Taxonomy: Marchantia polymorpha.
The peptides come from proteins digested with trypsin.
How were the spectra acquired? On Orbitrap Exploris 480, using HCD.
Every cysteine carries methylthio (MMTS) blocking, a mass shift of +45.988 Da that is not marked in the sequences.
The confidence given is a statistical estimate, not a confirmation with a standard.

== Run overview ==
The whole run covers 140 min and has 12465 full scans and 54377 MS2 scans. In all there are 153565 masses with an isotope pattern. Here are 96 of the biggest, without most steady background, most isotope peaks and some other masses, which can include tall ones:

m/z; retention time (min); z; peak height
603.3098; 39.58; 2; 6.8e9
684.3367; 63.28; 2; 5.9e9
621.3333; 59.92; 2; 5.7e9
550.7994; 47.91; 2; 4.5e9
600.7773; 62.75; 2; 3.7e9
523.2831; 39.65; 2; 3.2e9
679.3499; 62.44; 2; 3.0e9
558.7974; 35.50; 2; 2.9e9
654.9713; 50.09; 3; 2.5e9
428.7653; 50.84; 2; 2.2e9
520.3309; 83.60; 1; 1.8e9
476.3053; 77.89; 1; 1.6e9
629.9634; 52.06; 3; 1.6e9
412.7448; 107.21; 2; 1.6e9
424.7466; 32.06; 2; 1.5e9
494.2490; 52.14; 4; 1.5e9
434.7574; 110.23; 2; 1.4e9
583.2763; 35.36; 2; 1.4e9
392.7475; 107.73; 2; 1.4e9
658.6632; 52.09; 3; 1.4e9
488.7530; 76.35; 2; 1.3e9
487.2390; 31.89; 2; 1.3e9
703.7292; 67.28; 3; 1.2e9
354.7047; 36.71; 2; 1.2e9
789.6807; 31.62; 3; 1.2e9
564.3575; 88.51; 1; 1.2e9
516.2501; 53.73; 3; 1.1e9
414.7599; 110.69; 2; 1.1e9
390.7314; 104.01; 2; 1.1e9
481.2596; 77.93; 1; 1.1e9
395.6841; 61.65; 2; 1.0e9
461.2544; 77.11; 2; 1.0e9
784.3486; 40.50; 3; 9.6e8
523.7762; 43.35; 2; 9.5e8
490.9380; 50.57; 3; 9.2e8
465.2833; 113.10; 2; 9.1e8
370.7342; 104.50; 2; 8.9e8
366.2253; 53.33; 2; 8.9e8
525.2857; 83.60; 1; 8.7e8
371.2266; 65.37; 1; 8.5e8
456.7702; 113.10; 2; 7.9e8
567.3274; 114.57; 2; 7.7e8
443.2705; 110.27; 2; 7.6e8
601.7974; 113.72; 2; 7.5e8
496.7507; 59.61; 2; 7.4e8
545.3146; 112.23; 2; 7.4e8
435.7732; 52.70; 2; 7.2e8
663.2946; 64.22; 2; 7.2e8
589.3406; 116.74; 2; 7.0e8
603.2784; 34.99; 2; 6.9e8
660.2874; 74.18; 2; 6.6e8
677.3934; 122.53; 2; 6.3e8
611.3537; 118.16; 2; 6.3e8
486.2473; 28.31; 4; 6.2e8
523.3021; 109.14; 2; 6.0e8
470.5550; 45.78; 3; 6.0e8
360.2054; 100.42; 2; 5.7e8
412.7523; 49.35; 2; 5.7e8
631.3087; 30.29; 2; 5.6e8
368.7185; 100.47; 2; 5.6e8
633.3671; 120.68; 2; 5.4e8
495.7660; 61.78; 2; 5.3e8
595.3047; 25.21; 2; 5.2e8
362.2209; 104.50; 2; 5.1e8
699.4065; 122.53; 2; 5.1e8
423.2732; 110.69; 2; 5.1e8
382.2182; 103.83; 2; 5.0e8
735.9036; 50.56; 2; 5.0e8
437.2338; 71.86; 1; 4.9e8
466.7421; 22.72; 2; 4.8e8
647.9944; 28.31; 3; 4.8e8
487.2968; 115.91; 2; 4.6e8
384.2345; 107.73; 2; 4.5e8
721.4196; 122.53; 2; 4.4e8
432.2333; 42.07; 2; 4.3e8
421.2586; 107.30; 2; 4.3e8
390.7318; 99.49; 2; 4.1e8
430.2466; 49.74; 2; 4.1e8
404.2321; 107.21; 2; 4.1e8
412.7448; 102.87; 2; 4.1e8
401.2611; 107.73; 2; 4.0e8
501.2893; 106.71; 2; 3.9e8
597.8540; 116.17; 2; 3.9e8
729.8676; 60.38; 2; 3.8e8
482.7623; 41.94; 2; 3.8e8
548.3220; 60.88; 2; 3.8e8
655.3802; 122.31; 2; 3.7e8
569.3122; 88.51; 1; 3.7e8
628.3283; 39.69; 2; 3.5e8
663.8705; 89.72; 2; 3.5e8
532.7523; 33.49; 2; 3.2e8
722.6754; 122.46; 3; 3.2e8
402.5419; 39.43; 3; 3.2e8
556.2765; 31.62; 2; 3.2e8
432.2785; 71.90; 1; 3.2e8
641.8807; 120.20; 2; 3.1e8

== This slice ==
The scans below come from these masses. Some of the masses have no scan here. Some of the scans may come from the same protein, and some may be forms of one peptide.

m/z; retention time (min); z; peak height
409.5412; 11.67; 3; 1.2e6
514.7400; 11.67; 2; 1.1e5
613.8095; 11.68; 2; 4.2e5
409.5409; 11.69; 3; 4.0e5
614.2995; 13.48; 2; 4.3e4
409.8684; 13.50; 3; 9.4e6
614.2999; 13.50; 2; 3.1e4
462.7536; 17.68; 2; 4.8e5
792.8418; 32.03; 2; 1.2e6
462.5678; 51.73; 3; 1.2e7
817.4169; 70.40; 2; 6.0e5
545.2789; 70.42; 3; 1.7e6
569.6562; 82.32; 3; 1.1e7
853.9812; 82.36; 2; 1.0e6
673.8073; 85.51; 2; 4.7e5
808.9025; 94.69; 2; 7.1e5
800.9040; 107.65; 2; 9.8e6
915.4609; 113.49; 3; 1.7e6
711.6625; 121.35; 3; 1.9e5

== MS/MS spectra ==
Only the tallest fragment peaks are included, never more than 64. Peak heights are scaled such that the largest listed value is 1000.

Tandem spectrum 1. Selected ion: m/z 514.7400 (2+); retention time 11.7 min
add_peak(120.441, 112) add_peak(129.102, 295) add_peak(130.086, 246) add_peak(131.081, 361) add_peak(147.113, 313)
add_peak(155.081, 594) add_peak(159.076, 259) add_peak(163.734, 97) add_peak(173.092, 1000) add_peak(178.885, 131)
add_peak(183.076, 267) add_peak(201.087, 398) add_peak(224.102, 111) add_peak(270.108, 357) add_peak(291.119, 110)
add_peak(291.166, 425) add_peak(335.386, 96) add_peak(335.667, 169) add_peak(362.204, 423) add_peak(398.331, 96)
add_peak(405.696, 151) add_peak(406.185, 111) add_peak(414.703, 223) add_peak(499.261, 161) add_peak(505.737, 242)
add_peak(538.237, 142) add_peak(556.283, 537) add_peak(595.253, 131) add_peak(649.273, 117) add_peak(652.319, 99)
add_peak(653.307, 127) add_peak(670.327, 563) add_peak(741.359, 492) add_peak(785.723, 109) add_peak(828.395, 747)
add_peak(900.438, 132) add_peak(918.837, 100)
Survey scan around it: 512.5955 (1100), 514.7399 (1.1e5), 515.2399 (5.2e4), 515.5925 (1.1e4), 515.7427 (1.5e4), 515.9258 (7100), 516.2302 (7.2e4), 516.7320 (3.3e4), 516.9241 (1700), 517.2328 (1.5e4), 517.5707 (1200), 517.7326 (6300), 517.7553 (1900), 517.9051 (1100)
Explained peaks: y1 +K (147.113) | y3 +GS (291.166) | y4 +A (362.204) | y5 +H (499.261) | y6 +G (556.283) | y7 +N (670.327) | y7++ (335.667) | y8 +A (741.359) | y9 +S (828.395) | y9++ (414.703) | b2 +EA (201.087) | y1-H2O (129.102) | y1-NH3 (130.086) | y7-H2O (652.319) | y7-NH3 (653.307) | y9-H2O++ (405.696) | y9-NH3++ (406.185) | b2-H2O (183.076) | b3-H2O (270.108) | b7-H2O (649.273) | a2 (173.092) | precursor-H2O++ (505.737) | int AS-CO (131.081) | int AS (159.076)
Call: EASANGHAGSK, probability 99%

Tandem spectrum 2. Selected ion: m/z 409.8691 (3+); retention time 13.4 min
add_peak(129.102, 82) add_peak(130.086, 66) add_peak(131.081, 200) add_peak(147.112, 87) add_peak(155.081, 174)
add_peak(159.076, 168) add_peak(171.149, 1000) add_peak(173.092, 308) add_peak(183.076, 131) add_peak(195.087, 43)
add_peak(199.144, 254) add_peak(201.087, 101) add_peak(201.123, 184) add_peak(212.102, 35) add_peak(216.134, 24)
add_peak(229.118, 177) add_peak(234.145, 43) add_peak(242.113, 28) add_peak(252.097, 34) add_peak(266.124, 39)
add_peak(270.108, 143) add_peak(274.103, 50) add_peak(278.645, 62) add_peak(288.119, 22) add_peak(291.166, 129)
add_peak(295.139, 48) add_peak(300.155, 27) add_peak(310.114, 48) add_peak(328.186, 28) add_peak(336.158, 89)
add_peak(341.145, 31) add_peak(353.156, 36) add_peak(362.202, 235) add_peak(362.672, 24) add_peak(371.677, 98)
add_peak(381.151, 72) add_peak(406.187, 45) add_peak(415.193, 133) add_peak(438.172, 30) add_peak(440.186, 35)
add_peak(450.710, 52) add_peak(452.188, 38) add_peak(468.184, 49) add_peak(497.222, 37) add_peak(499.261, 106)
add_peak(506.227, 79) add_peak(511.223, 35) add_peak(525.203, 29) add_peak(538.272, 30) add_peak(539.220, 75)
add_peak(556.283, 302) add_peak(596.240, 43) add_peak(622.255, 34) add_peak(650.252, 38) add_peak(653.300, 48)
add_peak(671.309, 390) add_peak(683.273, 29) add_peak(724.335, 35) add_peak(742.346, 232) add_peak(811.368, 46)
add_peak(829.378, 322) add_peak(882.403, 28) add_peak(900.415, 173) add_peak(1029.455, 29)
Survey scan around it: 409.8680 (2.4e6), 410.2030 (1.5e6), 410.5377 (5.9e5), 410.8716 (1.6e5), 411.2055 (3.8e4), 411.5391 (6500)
Compared with scan 1, the neutral mass is about 199.12 Da heavier. The peaks in common include that scan's y1, y3, y4, y5 and y6.
Explained peaks: y1 +K (147.112) | y2 +S (234.145) | y3 +G (291.166) | y4 +A (362.202) | y5 +H (499.261) | y6 +G (556.283) | y6++ (278.645) | y7 +N(deam) (671.309) | y7++ (336.158) | y8 +A (742.346) | y8++ (371.677) | y9 +S (829.378) | y9++ (415.193) | y10 +A (900.415) | y10++ (450.710) | y11 +E (1029.455) | b2 +VV (199.144) | b3 +E (328.186) | y1-H2O (129.102) | y1-NH3 (130.086) | y2-H2O (216.134) | y4-NH3++ (173.092) | y6-H2O (538.272) | y7-H2O (653.300) | y8-H2O (724.335) | y8-H2O++ (362.672) | y9-H2O (811.368) | y9-H2O++ (406.187) | y10-H2O (882.403) | y11-H2O++ (506.227) | a2 (171.149) | int AS-CO (131.081) | int AS (159.076) | int EA-H2O (183.076) | int GH (195.087) | int EA (201.087) | int VE-CO (201.123) | int VE (229.118) | int GHA (266.124) | int EAS-H2O (270.108) | int SAN(deam) (274.103) | int EAS (288.119) | int VEA (300.155) | int N(deam)GH (310.114) | int HAGS (353.156) | int AN(deam)GH (381.151)
Call: VVEASAN(deam)GHAGSK, probability 99%

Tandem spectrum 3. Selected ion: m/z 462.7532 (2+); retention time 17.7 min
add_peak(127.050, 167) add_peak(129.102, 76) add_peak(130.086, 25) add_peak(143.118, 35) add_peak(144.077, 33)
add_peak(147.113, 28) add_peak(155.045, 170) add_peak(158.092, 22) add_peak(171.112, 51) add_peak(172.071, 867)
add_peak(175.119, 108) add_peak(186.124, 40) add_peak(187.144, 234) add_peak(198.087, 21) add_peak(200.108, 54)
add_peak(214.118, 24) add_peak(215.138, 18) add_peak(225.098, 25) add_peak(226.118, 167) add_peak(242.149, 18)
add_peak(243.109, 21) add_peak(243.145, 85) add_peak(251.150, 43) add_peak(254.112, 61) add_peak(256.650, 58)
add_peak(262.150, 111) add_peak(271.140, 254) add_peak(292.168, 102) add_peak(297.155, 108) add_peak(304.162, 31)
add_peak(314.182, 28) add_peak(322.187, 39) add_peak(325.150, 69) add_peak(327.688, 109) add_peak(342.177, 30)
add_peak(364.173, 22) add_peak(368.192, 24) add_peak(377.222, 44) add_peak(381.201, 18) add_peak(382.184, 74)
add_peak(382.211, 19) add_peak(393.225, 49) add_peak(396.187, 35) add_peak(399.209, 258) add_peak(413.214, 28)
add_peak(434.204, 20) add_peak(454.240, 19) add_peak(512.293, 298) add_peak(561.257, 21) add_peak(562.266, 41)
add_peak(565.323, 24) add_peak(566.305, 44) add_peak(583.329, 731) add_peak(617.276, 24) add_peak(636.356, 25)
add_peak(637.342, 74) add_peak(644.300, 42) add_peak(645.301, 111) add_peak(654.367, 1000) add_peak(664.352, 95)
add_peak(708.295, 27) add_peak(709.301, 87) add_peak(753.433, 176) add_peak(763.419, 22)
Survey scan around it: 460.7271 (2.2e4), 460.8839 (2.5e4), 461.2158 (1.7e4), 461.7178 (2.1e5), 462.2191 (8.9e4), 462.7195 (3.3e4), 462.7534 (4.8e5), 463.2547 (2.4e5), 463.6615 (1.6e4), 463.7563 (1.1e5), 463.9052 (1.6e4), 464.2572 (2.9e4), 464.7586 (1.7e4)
Explained peaks: y1 +R (175.119) | y2 +S (262.150) | y3 +H (399.209) | y4 +L (512.293) | y4++ (256.650) | y5 +A (583.329) | y5++ (292.168) | y6 +A (654.367) | y6++ (327.688) | y7 +V (753.433) | y7++ (377.222) | b2 +GN (172.071) | b3 +V (271.140) | b4 +A (342.177) | b5 +A (413.214) | y1-NH3 (158.092) | y3-H2O (381.201) | y3-NH3 (382.184) | y5-H2O (565.323) | y5-NH3 (566.305) | y6-H2O (636.356) | y6-NH3 (637.342) | b2-NH3 (155.045) | b3-NH3 (254.112) | b4-NH3 (325.150) | b5-NH3 (396.187) | a2 (144.077) | a3 (243.145) | a4 (314.182) | precursor-NH3++ (454.240) | int VA-CO (143.118) | int VA (171.112) | int NV-CO (186.124) | int NV (214.118) | int HS (225.098) | int VAA (242.149) | int LH (251.150) | int ALH (322.187) | int AALH (393.225)
Call: GNVAALHSR, probability 99%

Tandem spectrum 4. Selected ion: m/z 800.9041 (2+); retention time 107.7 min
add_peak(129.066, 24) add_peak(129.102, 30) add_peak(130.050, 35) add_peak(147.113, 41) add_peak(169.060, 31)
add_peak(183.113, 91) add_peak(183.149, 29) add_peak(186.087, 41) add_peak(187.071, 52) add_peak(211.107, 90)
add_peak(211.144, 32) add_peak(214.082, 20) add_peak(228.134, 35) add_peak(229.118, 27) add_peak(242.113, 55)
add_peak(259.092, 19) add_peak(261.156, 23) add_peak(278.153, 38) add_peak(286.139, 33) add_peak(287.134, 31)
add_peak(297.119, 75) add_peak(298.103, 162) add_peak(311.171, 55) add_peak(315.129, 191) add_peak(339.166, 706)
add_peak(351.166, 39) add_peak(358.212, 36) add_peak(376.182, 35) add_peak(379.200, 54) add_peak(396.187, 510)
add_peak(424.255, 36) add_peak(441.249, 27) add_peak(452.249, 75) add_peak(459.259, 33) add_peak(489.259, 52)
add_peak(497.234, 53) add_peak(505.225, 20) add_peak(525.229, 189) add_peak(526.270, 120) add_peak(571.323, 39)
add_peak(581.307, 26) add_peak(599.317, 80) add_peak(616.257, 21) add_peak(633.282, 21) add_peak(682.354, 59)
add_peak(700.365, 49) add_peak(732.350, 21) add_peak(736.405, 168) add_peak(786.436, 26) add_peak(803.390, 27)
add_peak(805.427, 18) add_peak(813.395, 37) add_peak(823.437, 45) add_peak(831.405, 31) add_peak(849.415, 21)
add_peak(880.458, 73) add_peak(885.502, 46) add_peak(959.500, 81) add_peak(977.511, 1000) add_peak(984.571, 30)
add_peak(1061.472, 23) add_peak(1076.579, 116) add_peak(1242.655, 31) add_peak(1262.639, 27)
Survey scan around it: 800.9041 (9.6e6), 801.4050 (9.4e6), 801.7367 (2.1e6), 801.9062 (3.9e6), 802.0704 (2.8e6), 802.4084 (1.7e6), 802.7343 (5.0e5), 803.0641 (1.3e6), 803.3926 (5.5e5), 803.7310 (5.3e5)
Explained peaks: y1 +K (147.113) | y2 +M (278.153) | y3 +T (379.200) | y4 +F (526.270) | y6 +PI (736.405) | y7 +S (823.437) | y8 +G (880.458) | y9 +P (977.511) | y9++ (489.259) | y10 +V (1076.579) | y12 +GE (1262.639) | b2 +(pyro)-QV (211.107) | b3 +Q (339.166) | b4 +G (396.187) | b5 +E (525.229) | y1-H2O (129.102) | y7-H2O (805.427) | y9-H2O (959.500) | a2 (183.113) | a3 (311.171) | a5 (497.234) | int GE-H2O (169.060) | int PI-CO (183.149) | int QG (186.087) | int GE (187.071) | int PI (211.144) | int VQ (228.134) | int EV (229.118) | int PGS (242.113) | int GEV (286.139) | int QGE-H2O (297.119) | int QGE (315.129) | int PIF (358.212) | int PGSPI (452.249) | int PIFT (459.259) | int PGSPIF (599.317)
Call: (pyro)-QVQGEVPGSPIFTMK, probability 99%

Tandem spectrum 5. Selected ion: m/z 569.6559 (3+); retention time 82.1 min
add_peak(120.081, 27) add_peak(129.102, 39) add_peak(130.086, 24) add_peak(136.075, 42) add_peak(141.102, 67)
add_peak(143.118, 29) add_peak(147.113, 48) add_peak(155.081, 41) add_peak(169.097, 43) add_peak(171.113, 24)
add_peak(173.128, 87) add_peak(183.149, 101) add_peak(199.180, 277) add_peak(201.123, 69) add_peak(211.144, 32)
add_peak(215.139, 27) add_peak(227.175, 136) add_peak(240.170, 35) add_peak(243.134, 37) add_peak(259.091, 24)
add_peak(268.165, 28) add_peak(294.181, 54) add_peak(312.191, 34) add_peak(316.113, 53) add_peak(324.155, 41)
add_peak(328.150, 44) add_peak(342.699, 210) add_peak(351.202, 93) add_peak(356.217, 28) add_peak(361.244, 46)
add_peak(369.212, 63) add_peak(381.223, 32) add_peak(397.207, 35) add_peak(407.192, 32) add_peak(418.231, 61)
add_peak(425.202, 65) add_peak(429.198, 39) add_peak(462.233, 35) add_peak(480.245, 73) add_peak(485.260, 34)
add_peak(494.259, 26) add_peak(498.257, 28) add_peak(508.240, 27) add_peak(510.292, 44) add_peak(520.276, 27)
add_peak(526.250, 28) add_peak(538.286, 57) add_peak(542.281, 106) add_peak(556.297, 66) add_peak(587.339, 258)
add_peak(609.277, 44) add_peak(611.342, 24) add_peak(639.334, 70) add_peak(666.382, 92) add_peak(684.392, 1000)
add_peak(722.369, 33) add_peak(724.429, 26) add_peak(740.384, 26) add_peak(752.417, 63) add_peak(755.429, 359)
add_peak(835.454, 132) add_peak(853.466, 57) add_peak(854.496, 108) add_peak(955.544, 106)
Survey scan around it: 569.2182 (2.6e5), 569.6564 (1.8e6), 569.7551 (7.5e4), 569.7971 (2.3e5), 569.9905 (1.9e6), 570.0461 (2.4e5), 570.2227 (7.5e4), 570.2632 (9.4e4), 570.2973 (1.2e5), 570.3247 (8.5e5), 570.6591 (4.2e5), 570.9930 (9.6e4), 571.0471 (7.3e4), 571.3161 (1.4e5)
Explained peaks: y1 +K (147.113) | y3 +TI (361.244) | y5 +PE (587.339) | y6 +P (684.392) | y6++ (342.699) | y7 +A (755.429) | y8 +V (854.496) | y9 +T (955.544) | b2 +II (227.175) | b3 +E (356.217) | b4 +E (485.260) | b5 +G (542.281) | b6 +P (639.334) | b7 +I (752.417) | b8 +T (853.466) | y1-H2O (129.102) | y1-NH3 (130.086) | y6-H2O (666.382) | y7-H2O++ (369.212) | b8-H2O (835.454) | a2 (199.180) | a6 (611.342) | int AP-CO (141.102) | int VA-CO (143.118) | int GP (155.081) | int AP (169.097) | int VA (171.113) | int TV-CO (173.128) | int PI-CO (183.149) | int TV (201.123) | int PI (211.144) | int IT (215.139) | int IE (243.134) | int EE (259.091) | int GPI (268.165) | int PIT-H2O (294.181) | int PIT (312.191) | int EEG (316.113) | int PPE (324.155) | int PET (328.150) | int EGPI (397.207) | int PPET (425.202) | int IEEG (429.198) | int PPETI (538.286)
Call: IIEEGPITVAPPETIK, probability 99%

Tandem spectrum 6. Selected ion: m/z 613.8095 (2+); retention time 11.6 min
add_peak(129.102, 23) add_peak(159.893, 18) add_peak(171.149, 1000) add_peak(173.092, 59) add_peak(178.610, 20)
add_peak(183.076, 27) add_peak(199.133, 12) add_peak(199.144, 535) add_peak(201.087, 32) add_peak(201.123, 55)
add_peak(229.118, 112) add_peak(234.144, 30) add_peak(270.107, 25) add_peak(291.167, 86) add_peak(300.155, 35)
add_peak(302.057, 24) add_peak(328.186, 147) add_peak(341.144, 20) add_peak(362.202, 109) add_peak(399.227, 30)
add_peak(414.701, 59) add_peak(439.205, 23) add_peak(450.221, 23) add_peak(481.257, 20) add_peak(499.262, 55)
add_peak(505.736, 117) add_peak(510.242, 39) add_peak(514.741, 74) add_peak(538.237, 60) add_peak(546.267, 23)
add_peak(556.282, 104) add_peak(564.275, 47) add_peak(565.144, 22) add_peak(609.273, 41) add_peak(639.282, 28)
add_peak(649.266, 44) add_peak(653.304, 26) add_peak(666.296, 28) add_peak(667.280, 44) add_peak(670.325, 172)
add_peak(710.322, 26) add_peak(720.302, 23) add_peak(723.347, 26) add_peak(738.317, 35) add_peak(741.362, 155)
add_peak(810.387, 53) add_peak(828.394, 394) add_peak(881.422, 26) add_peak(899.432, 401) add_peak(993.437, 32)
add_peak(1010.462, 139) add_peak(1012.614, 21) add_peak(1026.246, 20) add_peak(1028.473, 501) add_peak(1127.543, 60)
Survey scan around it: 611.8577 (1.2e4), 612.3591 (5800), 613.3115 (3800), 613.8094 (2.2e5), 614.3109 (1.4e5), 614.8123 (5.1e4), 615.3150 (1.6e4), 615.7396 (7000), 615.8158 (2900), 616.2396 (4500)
Compared with scan 2, the neutral mass is about 0.98 Da lighter. Recurring here: scan 2's b2, b3, y2, y3, y4, y5 and y6. Moved by the same mass, divided by the ion's charge: scan 2's y7 to 670.325, y8 to 741.362, y9 to 828.394, y9++ to 414.701, y10 to 899.432.
Explained peaks: y2 +SK (234.144) | y3 +G (291.167) | y4 +A (362.202) | y5 +H (499.262) | y6 +G (556.282) | y7 +N (670.325) | y8 +A (741.362) | y9 +S (828.394) | y9++ (414.701) | y10 +A (899.432) | y10++ (450.221) | y11 +E (1028.473) | y11++ (514.741) | y12 +V (1127.543) | y12++ (564.275) | b2 +VV (199.144) | b3 +E (328.186) | b4 +A (399.227) | y1-H2O (129.102) | y7-NH3 (653.304) | y8-H2O (723.347) | y9-H2O (810.387) | y10-H2O (881.422) | y11-H2O (1010.462) | y11-H2O++ (505.736) | a2 (171.149) | int EA-CO (173.092) | int EA-H2O (183.076) | int EA (201.087) | int VE-CO (201.123) | int VE (229.118) | int VEA (300.155)
Call: VVEASANGHAGSK, probability 99%

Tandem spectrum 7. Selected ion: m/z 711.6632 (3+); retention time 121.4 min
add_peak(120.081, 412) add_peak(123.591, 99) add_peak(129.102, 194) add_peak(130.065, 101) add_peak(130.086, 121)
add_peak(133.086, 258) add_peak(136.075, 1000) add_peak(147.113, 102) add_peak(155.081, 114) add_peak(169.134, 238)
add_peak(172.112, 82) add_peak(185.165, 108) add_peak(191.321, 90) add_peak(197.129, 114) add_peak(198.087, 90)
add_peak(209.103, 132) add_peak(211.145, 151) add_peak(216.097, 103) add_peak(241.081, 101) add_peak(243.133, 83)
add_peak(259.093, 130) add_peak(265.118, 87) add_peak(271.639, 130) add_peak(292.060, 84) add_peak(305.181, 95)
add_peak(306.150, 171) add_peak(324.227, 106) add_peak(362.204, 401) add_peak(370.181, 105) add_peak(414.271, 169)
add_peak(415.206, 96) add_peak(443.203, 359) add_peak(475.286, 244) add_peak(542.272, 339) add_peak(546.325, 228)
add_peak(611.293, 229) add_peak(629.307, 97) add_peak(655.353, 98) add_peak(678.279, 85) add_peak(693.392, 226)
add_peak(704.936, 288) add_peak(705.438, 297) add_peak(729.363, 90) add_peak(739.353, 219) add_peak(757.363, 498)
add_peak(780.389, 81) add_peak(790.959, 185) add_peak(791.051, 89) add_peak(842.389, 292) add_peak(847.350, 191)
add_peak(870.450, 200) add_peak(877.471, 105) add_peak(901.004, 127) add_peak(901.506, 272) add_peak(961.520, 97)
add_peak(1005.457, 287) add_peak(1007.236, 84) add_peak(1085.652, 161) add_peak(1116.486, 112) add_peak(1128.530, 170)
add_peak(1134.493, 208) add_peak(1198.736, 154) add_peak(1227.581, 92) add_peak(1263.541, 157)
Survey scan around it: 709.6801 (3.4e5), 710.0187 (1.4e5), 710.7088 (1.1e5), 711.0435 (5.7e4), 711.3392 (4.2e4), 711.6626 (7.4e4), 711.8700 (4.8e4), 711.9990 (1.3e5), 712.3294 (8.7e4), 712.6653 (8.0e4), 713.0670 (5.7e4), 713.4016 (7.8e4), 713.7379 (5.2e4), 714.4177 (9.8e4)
Explained peaks: y1 +K (147.113) | y3 +GT (305.181) | y4 +G (362.204) | y5 +L (475.286) | y6 +A (546.325) | y7 +F (693.392) | y8 +C (842.389) | y9 +Y (1005.457) | y10 +E (1134.493) | y11 +E (1263.541) | b2 +HA (209.103) | b4 +AY (443.203) | b5 +V (542.272) | b5++ (271.639) | b6 +S (629.307) | b7 +Q (757.363) | b8 +L (870.450) | b10 +EE (1128.530) | y1-H2O (129.102) | y1-NH3 (130.086) | y10-H2O (1116.486) | b6-H2O (611.293) | b6-H2O++ (306.150) | b7-H2O (739.353) | b7-H2O++ (370.181) | a4 (415.206) | a7 (729.363) | int SQ-H2O (198.087) | int SQ (216.097) | int EE-H2O (241.081) | int LE (243.133) | int EE (259.093) | Imm-F (120.081) | Imm-Y (136.075)
Call: HAAYVSQLEEYCFALGGTK, probability 99%

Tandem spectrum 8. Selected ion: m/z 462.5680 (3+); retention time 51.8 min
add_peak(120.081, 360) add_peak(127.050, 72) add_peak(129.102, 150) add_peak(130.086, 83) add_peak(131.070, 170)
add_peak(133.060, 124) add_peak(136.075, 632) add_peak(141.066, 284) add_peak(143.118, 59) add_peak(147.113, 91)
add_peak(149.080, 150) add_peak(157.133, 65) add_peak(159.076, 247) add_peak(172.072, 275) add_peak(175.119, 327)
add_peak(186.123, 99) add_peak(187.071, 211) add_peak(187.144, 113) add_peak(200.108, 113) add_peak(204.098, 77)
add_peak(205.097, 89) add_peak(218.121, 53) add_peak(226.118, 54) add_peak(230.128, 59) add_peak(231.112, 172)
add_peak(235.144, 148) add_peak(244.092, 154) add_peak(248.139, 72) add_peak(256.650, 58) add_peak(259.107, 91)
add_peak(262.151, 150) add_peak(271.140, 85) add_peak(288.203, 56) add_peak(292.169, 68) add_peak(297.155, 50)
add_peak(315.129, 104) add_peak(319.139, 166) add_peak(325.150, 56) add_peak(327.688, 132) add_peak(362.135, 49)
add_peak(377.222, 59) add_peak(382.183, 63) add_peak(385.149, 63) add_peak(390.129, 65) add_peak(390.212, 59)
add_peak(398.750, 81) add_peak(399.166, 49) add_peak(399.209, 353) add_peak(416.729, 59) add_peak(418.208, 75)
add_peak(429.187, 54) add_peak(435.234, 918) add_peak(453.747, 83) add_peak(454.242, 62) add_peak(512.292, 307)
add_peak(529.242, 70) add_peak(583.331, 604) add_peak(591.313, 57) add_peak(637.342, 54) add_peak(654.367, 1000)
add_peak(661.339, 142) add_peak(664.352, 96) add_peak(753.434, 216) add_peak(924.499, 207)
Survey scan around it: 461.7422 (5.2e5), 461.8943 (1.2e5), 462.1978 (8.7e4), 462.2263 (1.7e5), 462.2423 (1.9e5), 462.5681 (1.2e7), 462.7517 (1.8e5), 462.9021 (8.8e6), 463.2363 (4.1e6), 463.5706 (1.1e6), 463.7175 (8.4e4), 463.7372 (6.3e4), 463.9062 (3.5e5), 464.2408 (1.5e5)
Relative to scan 3, this peptide measures about 461.19 Da heavier. Recurring here: that scan's y4, y4++, y5, y5++, y6, y6++, y7 and y7++.
Explained peaks: y1 +R (175.119) | y2 +S (262.151) | y3 +H (399.209) | y3++ (200.108) | y4 +L (512.292) | y4++ (256.650) | y5 +A (583.331) | y5++ (292.169) | y6 +A (654.367) | y6++ (327.688) | y7 +V (753.434) | y7++ (377.222) | y9 +GN (924.499) | b2 +AD (187.071) | b3 +Q (315.129) | y3-NH3 (382.183) | y4-NH3++ (248.139) | y6-NH3 (637.342) | y9-H2O++ (453.747) | y9-NH3++ (454.242) | y11-H2O++ (591.313) | a2 (159.076) | int GN (172.072) | int FG (205.097) | int DQ (244.092) | int GNV (271.140) | int FGN (319.139) | int FGNV (418.208) | Imm-F (120.081)
Call: ADQFGNVAALHSR, probability 99%

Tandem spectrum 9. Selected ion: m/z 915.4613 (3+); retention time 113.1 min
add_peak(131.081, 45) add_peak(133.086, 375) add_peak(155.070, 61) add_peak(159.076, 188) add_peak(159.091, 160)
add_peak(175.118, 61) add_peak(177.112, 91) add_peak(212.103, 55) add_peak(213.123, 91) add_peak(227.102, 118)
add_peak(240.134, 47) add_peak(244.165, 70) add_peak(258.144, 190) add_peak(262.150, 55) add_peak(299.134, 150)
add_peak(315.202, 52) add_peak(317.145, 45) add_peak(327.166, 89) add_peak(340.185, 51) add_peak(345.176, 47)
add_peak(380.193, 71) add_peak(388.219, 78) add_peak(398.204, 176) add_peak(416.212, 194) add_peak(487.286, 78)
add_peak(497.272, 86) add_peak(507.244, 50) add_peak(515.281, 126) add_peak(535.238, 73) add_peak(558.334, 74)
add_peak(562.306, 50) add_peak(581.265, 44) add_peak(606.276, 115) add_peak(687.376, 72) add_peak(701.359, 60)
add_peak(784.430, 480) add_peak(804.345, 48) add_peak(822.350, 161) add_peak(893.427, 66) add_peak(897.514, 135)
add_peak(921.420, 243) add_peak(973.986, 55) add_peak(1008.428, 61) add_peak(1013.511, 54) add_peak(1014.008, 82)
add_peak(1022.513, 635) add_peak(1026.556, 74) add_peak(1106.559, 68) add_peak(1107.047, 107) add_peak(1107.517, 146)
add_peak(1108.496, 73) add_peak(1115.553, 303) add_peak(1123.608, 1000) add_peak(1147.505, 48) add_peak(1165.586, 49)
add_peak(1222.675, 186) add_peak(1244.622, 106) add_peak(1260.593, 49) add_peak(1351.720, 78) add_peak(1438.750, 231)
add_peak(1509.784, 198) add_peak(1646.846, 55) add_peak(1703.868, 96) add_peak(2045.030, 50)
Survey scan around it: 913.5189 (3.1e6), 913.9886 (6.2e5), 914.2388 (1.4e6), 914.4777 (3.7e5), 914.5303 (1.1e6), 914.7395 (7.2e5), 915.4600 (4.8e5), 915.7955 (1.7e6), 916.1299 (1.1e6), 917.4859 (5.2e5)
Explained peaks: y1 +R (175.118) | y5 (558.334) | y6 +E (687.376) | y7 +P (784.430) | y8 +L (897.514) | y9 +E (1026.556) | y10 +P (1123.608) | y10++ (562.306) | y11 +V (1222.675) | y12 +E (1351.720) | y13 +S (1438.750) | y14 +A (1509.784) | y15 +H (1646.846) | y16 +G (1703.868) | y18++ +GW (973.986) | y19++ +P (1022.513) | y20++ +W (1115.553) | b2 +TG (159.076) | b3 +V (258.144) | b4 +S (345.176) | b5 +A (416.212) | b6 +V (515.281) | b7 +W (701.359) | y19-H2O++ (1013.511) | y19-NH3++ (1014.008) | y20-NH3++ (1107.047) | b3-H2O (240.134) | b4-H2O (327.166) | b5-H2O (398.204) | b6-H2O (497.272) | a2 (131.081) | a5 (388.219) | a6 (487.286) | int PE (227.102) | int PEL (340.185) | int PGWGH (535.238) | int PGWGHA (606.276) | Imm-W (159.091)
Call: TGVSAVWPGWGHASEVPELPEQLAAR, probability 99%

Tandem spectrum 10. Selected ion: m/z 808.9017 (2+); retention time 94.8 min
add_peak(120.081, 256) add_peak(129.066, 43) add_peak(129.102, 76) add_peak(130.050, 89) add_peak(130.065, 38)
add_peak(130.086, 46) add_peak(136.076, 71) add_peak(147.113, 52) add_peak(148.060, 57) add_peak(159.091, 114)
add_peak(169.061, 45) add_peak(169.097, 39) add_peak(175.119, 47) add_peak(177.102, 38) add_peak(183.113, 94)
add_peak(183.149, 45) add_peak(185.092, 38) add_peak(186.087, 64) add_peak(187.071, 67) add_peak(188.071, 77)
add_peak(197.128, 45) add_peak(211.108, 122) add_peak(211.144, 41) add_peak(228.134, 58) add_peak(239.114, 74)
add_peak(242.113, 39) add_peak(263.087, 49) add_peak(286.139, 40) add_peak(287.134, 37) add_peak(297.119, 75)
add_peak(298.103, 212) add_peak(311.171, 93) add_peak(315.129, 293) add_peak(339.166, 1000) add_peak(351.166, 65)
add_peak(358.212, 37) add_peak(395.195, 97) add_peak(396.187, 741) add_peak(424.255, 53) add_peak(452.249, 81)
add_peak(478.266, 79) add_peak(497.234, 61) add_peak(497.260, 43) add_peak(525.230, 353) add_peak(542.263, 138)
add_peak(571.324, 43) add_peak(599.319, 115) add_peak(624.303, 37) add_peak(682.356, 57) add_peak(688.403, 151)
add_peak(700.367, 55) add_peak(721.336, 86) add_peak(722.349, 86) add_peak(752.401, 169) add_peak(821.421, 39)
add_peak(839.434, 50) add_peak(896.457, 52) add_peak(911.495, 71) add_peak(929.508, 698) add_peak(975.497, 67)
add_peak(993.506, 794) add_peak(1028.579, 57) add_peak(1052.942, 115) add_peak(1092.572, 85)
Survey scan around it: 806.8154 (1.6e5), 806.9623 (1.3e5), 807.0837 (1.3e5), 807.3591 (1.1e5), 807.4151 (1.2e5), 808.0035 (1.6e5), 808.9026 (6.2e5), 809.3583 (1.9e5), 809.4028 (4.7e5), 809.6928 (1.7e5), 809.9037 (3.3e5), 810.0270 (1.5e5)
Relative to scan 4, the neutral mass is about 16.00 Da heavier. Recurring here: that scan's b2, b3, b4, b5 and y1. Moved by the same mass: scan 4's y3 to 395.195, y4 to 542.263, y6 to 752.401, y7 to 839.434, y8 to 896.457.
Explained peaks: y1 +K (147.113) | y3 +TM(ox) (395.195) | y4 +F (542.263) | y6 +PI (752.401) | y7 +S (839.434) | y8 +G (896.457) | y9 +P (993.506) | y9++ (497.260) | y10 +V (1092.572) | b2 +(pyro)-QV (211.108) | b3 +Q (339.166) | b4 +G (396.187) | b5 +E (525.230) | b6 +V (624.303) | y1-H2O (129.102) | y1-NH3 (130.086) | y4-CH4SO (478.266) | y6-CH4SO (688.403) | y7-H2O (821.421) | y9-CH4SO (929.508) | y9-H2O (975.497) | y10-CH4SO (1028.579) | a2 (183.113) | a3 (311.171) | a5 (497.234) | int GE-H2O (169.061) | int PI-CO (183.149) | int SP (185.092) | int QG (186.087) | int GE (187.071) | int VP (197.128) | int PI (211.144) | int VQ (228.134) | int PGS (242.113) | int GEV (286.139) | int QGE-H2O (297.119) | int QGE (315.129) | int PIF (358.212) | int PGSPI (452.249) | int PGSPIF (599.319) | Imm-F (120.081)
Call: (pyro)-QVQGEVPGSPIFTM(ox)K, probability 99%

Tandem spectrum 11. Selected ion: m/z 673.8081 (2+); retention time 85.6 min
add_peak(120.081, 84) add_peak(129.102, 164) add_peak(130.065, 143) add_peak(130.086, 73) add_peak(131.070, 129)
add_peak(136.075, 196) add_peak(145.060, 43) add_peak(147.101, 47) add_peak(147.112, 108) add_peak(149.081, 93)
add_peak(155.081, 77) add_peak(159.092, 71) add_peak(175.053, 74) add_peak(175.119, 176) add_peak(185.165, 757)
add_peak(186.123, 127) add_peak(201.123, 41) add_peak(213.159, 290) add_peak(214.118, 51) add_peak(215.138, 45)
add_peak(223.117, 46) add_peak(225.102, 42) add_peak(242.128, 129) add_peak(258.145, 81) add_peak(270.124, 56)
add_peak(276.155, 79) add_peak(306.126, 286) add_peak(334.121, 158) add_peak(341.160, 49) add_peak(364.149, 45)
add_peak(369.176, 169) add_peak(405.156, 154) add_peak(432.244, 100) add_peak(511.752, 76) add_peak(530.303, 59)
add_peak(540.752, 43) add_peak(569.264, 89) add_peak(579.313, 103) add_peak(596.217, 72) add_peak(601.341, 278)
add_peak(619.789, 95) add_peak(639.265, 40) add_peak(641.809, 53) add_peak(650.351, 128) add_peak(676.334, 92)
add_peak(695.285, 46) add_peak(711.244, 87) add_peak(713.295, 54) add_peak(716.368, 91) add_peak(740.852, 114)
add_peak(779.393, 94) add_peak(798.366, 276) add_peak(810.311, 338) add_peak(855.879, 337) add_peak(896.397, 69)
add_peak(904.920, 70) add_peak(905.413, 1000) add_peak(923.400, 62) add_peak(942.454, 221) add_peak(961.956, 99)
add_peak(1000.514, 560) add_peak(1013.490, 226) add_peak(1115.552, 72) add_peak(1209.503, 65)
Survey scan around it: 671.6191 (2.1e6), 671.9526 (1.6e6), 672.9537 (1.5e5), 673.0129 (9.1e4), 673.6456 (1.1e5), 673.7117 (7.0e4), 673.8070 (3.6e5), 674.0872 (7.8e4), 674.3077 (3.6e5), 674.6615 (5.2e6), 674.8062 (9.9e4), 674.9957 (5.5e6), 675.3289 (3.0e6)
Explained peaks: y1 +K (147.112) | y2 +E (276.155) | y4 +GV (432.244) | y5 +F (579.313) | y6 +A (650.351) | y7 +E (779.393) | y8 +Y (942.454) | y9 +A (1013.490) | b2 +M(ox)W (334.121) | b3 +A (405.156) | y1-H2O (129.102) | y1-NH3 (130.086) | y2-H2O (258.145) | b2-CH4SO (270.124) | b3-CH4SO (341.160) | a2 (306.126) | precursor-CH4SO++ (641.809) | int AYE (364.149) | Imm-F (120.081) | Imm-Y (136.075) | Imm-W (159.092)
Call: M(ox)WAYEAFGVEK, probability 98%

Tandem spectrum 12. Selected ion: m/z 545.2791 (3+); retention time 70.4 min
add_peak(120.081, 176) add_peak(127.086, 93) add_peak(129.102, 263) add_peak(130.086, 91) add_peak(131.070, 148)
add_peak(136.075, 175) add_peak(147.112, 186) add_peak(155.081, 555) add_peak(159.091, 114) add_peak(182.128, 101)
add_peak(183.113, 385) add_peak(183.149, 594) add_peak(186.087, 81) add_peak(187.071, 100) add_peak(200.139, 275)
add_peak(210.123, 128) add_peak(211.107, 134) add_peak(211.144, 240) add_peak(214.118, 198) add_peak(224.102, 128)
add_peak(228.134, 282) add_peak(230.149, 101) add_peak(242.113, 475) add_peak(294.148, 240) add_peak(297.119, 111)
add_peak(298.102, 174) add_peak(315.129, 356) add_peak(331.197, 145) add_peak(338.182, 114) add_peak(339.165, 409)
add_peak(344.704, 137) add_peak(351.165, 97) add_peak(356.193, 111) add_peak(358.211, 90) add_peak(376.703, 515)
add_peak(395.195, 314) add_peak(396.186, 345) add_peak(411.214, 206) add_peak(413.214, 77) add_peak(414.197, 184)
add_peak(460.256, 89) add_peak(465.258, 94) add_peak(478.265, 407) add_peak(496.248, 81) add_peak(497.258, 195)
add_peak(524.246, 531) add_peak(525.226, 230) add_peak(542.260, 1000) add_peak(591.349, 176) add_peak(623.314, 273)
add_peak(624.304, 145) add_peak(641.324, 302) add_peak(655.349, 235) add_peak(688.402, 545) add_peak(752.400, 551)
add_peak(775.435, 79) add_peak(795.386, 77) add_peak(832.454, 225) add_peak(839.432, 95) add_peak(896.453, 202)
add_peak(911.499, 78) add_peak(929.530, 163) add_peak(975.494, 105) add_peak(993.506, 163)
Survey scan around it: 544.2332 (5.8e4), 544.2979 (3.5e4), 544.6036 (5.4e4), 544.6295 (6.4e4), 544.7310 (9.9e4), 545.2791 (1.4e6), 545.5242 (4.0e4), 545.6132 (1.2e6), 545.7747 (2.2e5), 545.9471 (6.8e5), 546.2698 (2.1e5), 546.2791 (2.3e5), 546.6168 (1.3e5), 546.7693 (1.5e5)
Against scan 10, the neutral mass is about 17.03 Da heavier. Recurring here: that scan's y1, y3, y6, y7, y8, y9 and y9++. Moved by the same mass: scan 10's b2 to 228.134, b3 to 356.193, b4 to 413.214, b5 to 542.260, b6 to 641.324.
Explained peaks: y1 +K (147.112) | y2 +M(ox) (294.148) | y3 +T (395.195) | y5 +IF (655.349) | y6 +P (752.400) | y6++ (376.703) | y7 +S (839.432) | y8 +G (896.453) | y9 +P (993.506) | y9++ (497.258) | b2 +QV (228.134) | b3 +Q (356.193) | b4 +G (413.214) | b5 +E (542.260) | b6 +V (641.324) | y1-H2O (129.102) | y1-NH3 (130.086) | y2-CH4SO (230.149) | y3-CH4SO (331.197) | y4-CH4SO (478.265) | y5-CH4SO (591.349) | y6-CH4SO (688.402) | y6-CH4SO++ (344.704) | y7-CH4SO (775.435) | y7-H2O++ (411.214) | y8-CH4SO (832.454) | y9-H2O (975.494) | y9-CH4SO++ (465.258) | b2-H2O (210.123) | b2-NH3 (211.107) | b3-H2O (338.182) | b3-NH3 (339.165) | b4-NH3 (396.186) | b5-H2O (524.246) | b5-NH3 (525.226) | b6-H2O (623.314) | b6-NH3 (624.304) | a2 (200.139) | int PG-CO (127.086) | int PG (155.081) | int PI-CO (183.149) | int QG (186.087) | int GE (187.071) | int PI (211.144) | int PGS-H2O (224.102) | int PGS (242.113) | int QGE-H2O (297.119) | int QGE (315.129) | int PIF (358.211) | int VQGE (414.197) | Imm-F (120.081)
Call: QVQGEVPGSPIFTM(ox)K, probability 99%

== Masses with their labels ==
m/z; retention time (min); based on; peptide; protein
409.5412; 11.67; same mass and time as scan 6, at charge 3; VVEASANGHAGSK; Uncharacterized protein (A0A176WL04)
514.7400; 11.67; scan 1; EASANGHAGSK; Uncharacterized protein (A0A176WL04)
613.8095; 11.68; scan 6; VVEASANGHAGSK; Uncharacterized protein (A0A176WL04)
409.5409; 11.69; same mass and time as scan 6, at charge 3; VVEASANGHAGSK; Uncharacterized protein (A0A176WL04)
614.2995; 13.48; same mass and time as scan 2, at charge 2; VVEASAN(deam)GHAGSK; Uncharacterized protein (A0A176WL04)
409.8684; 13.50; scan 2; VVEASAN(deam)GHAGSK; Uncharacterized protein (A0A176WL04)
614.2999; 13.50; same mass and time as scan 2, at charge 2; VVEASAN(deam)GHAGSK; Uncharacterized protein (A0A176WL04)
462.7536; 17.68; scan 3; GNVAALHSR; Uncharacterized protein (A0A176WL04)
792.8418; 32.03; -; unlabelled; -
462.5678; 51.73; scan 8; ADQFGNVAALHSR; Uncharacterized protein (A0A176WL04)
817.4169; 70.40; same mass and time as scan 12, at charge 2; QVQGEVPGSPIFTM(ox)K; Uncharacterized protein (A0A176WL04)
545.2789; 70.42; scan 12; QVQGEVPGSPIFTM(ox)K; Uncharacterized protein (A0A176WL04)
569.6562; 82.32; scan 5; IIEEGPITVAPPETIK; Uncharacterized protein (A0A176WL04)
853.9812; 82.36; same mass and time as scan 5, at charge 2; IIEEGPITVAPPETIK; Uncharacterized protein (A0A176WL04)
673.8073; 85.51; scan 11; M(ox)WAYEAFGVEK; Uncharacterized protein (A0A176WL04)
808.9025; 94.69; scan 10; (pyro)-QVQGEVPGSPIFTM(ox)K; Uncharacterized protein (A0A176WL04)
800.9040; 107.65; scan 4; (pyro)-QVQGEVPGSPIFTMK; Uncharacterized protein (A0A176WL04)
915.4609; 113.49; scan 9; TGVSAVWPGWGHASEVPELPEQLAAR; Uncharacterized protein (A0A176WL04)
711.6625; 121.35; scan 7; HAAYVSQLEEYCFALGGTK; Uncharacterized protein (A0A176WL04)

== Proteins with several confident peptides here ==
- Scans 1, 2, 3, 4, 5, 6, 7, 8, 9, 10, 11 and 12: 9 peptides of Uncharacterized protein (AXG93_399s1250, A0A176WL04). These scans cover residues 2-33, 56-66, 117-142, 248-262, 276-288 and 299-314 of its 2243 residues.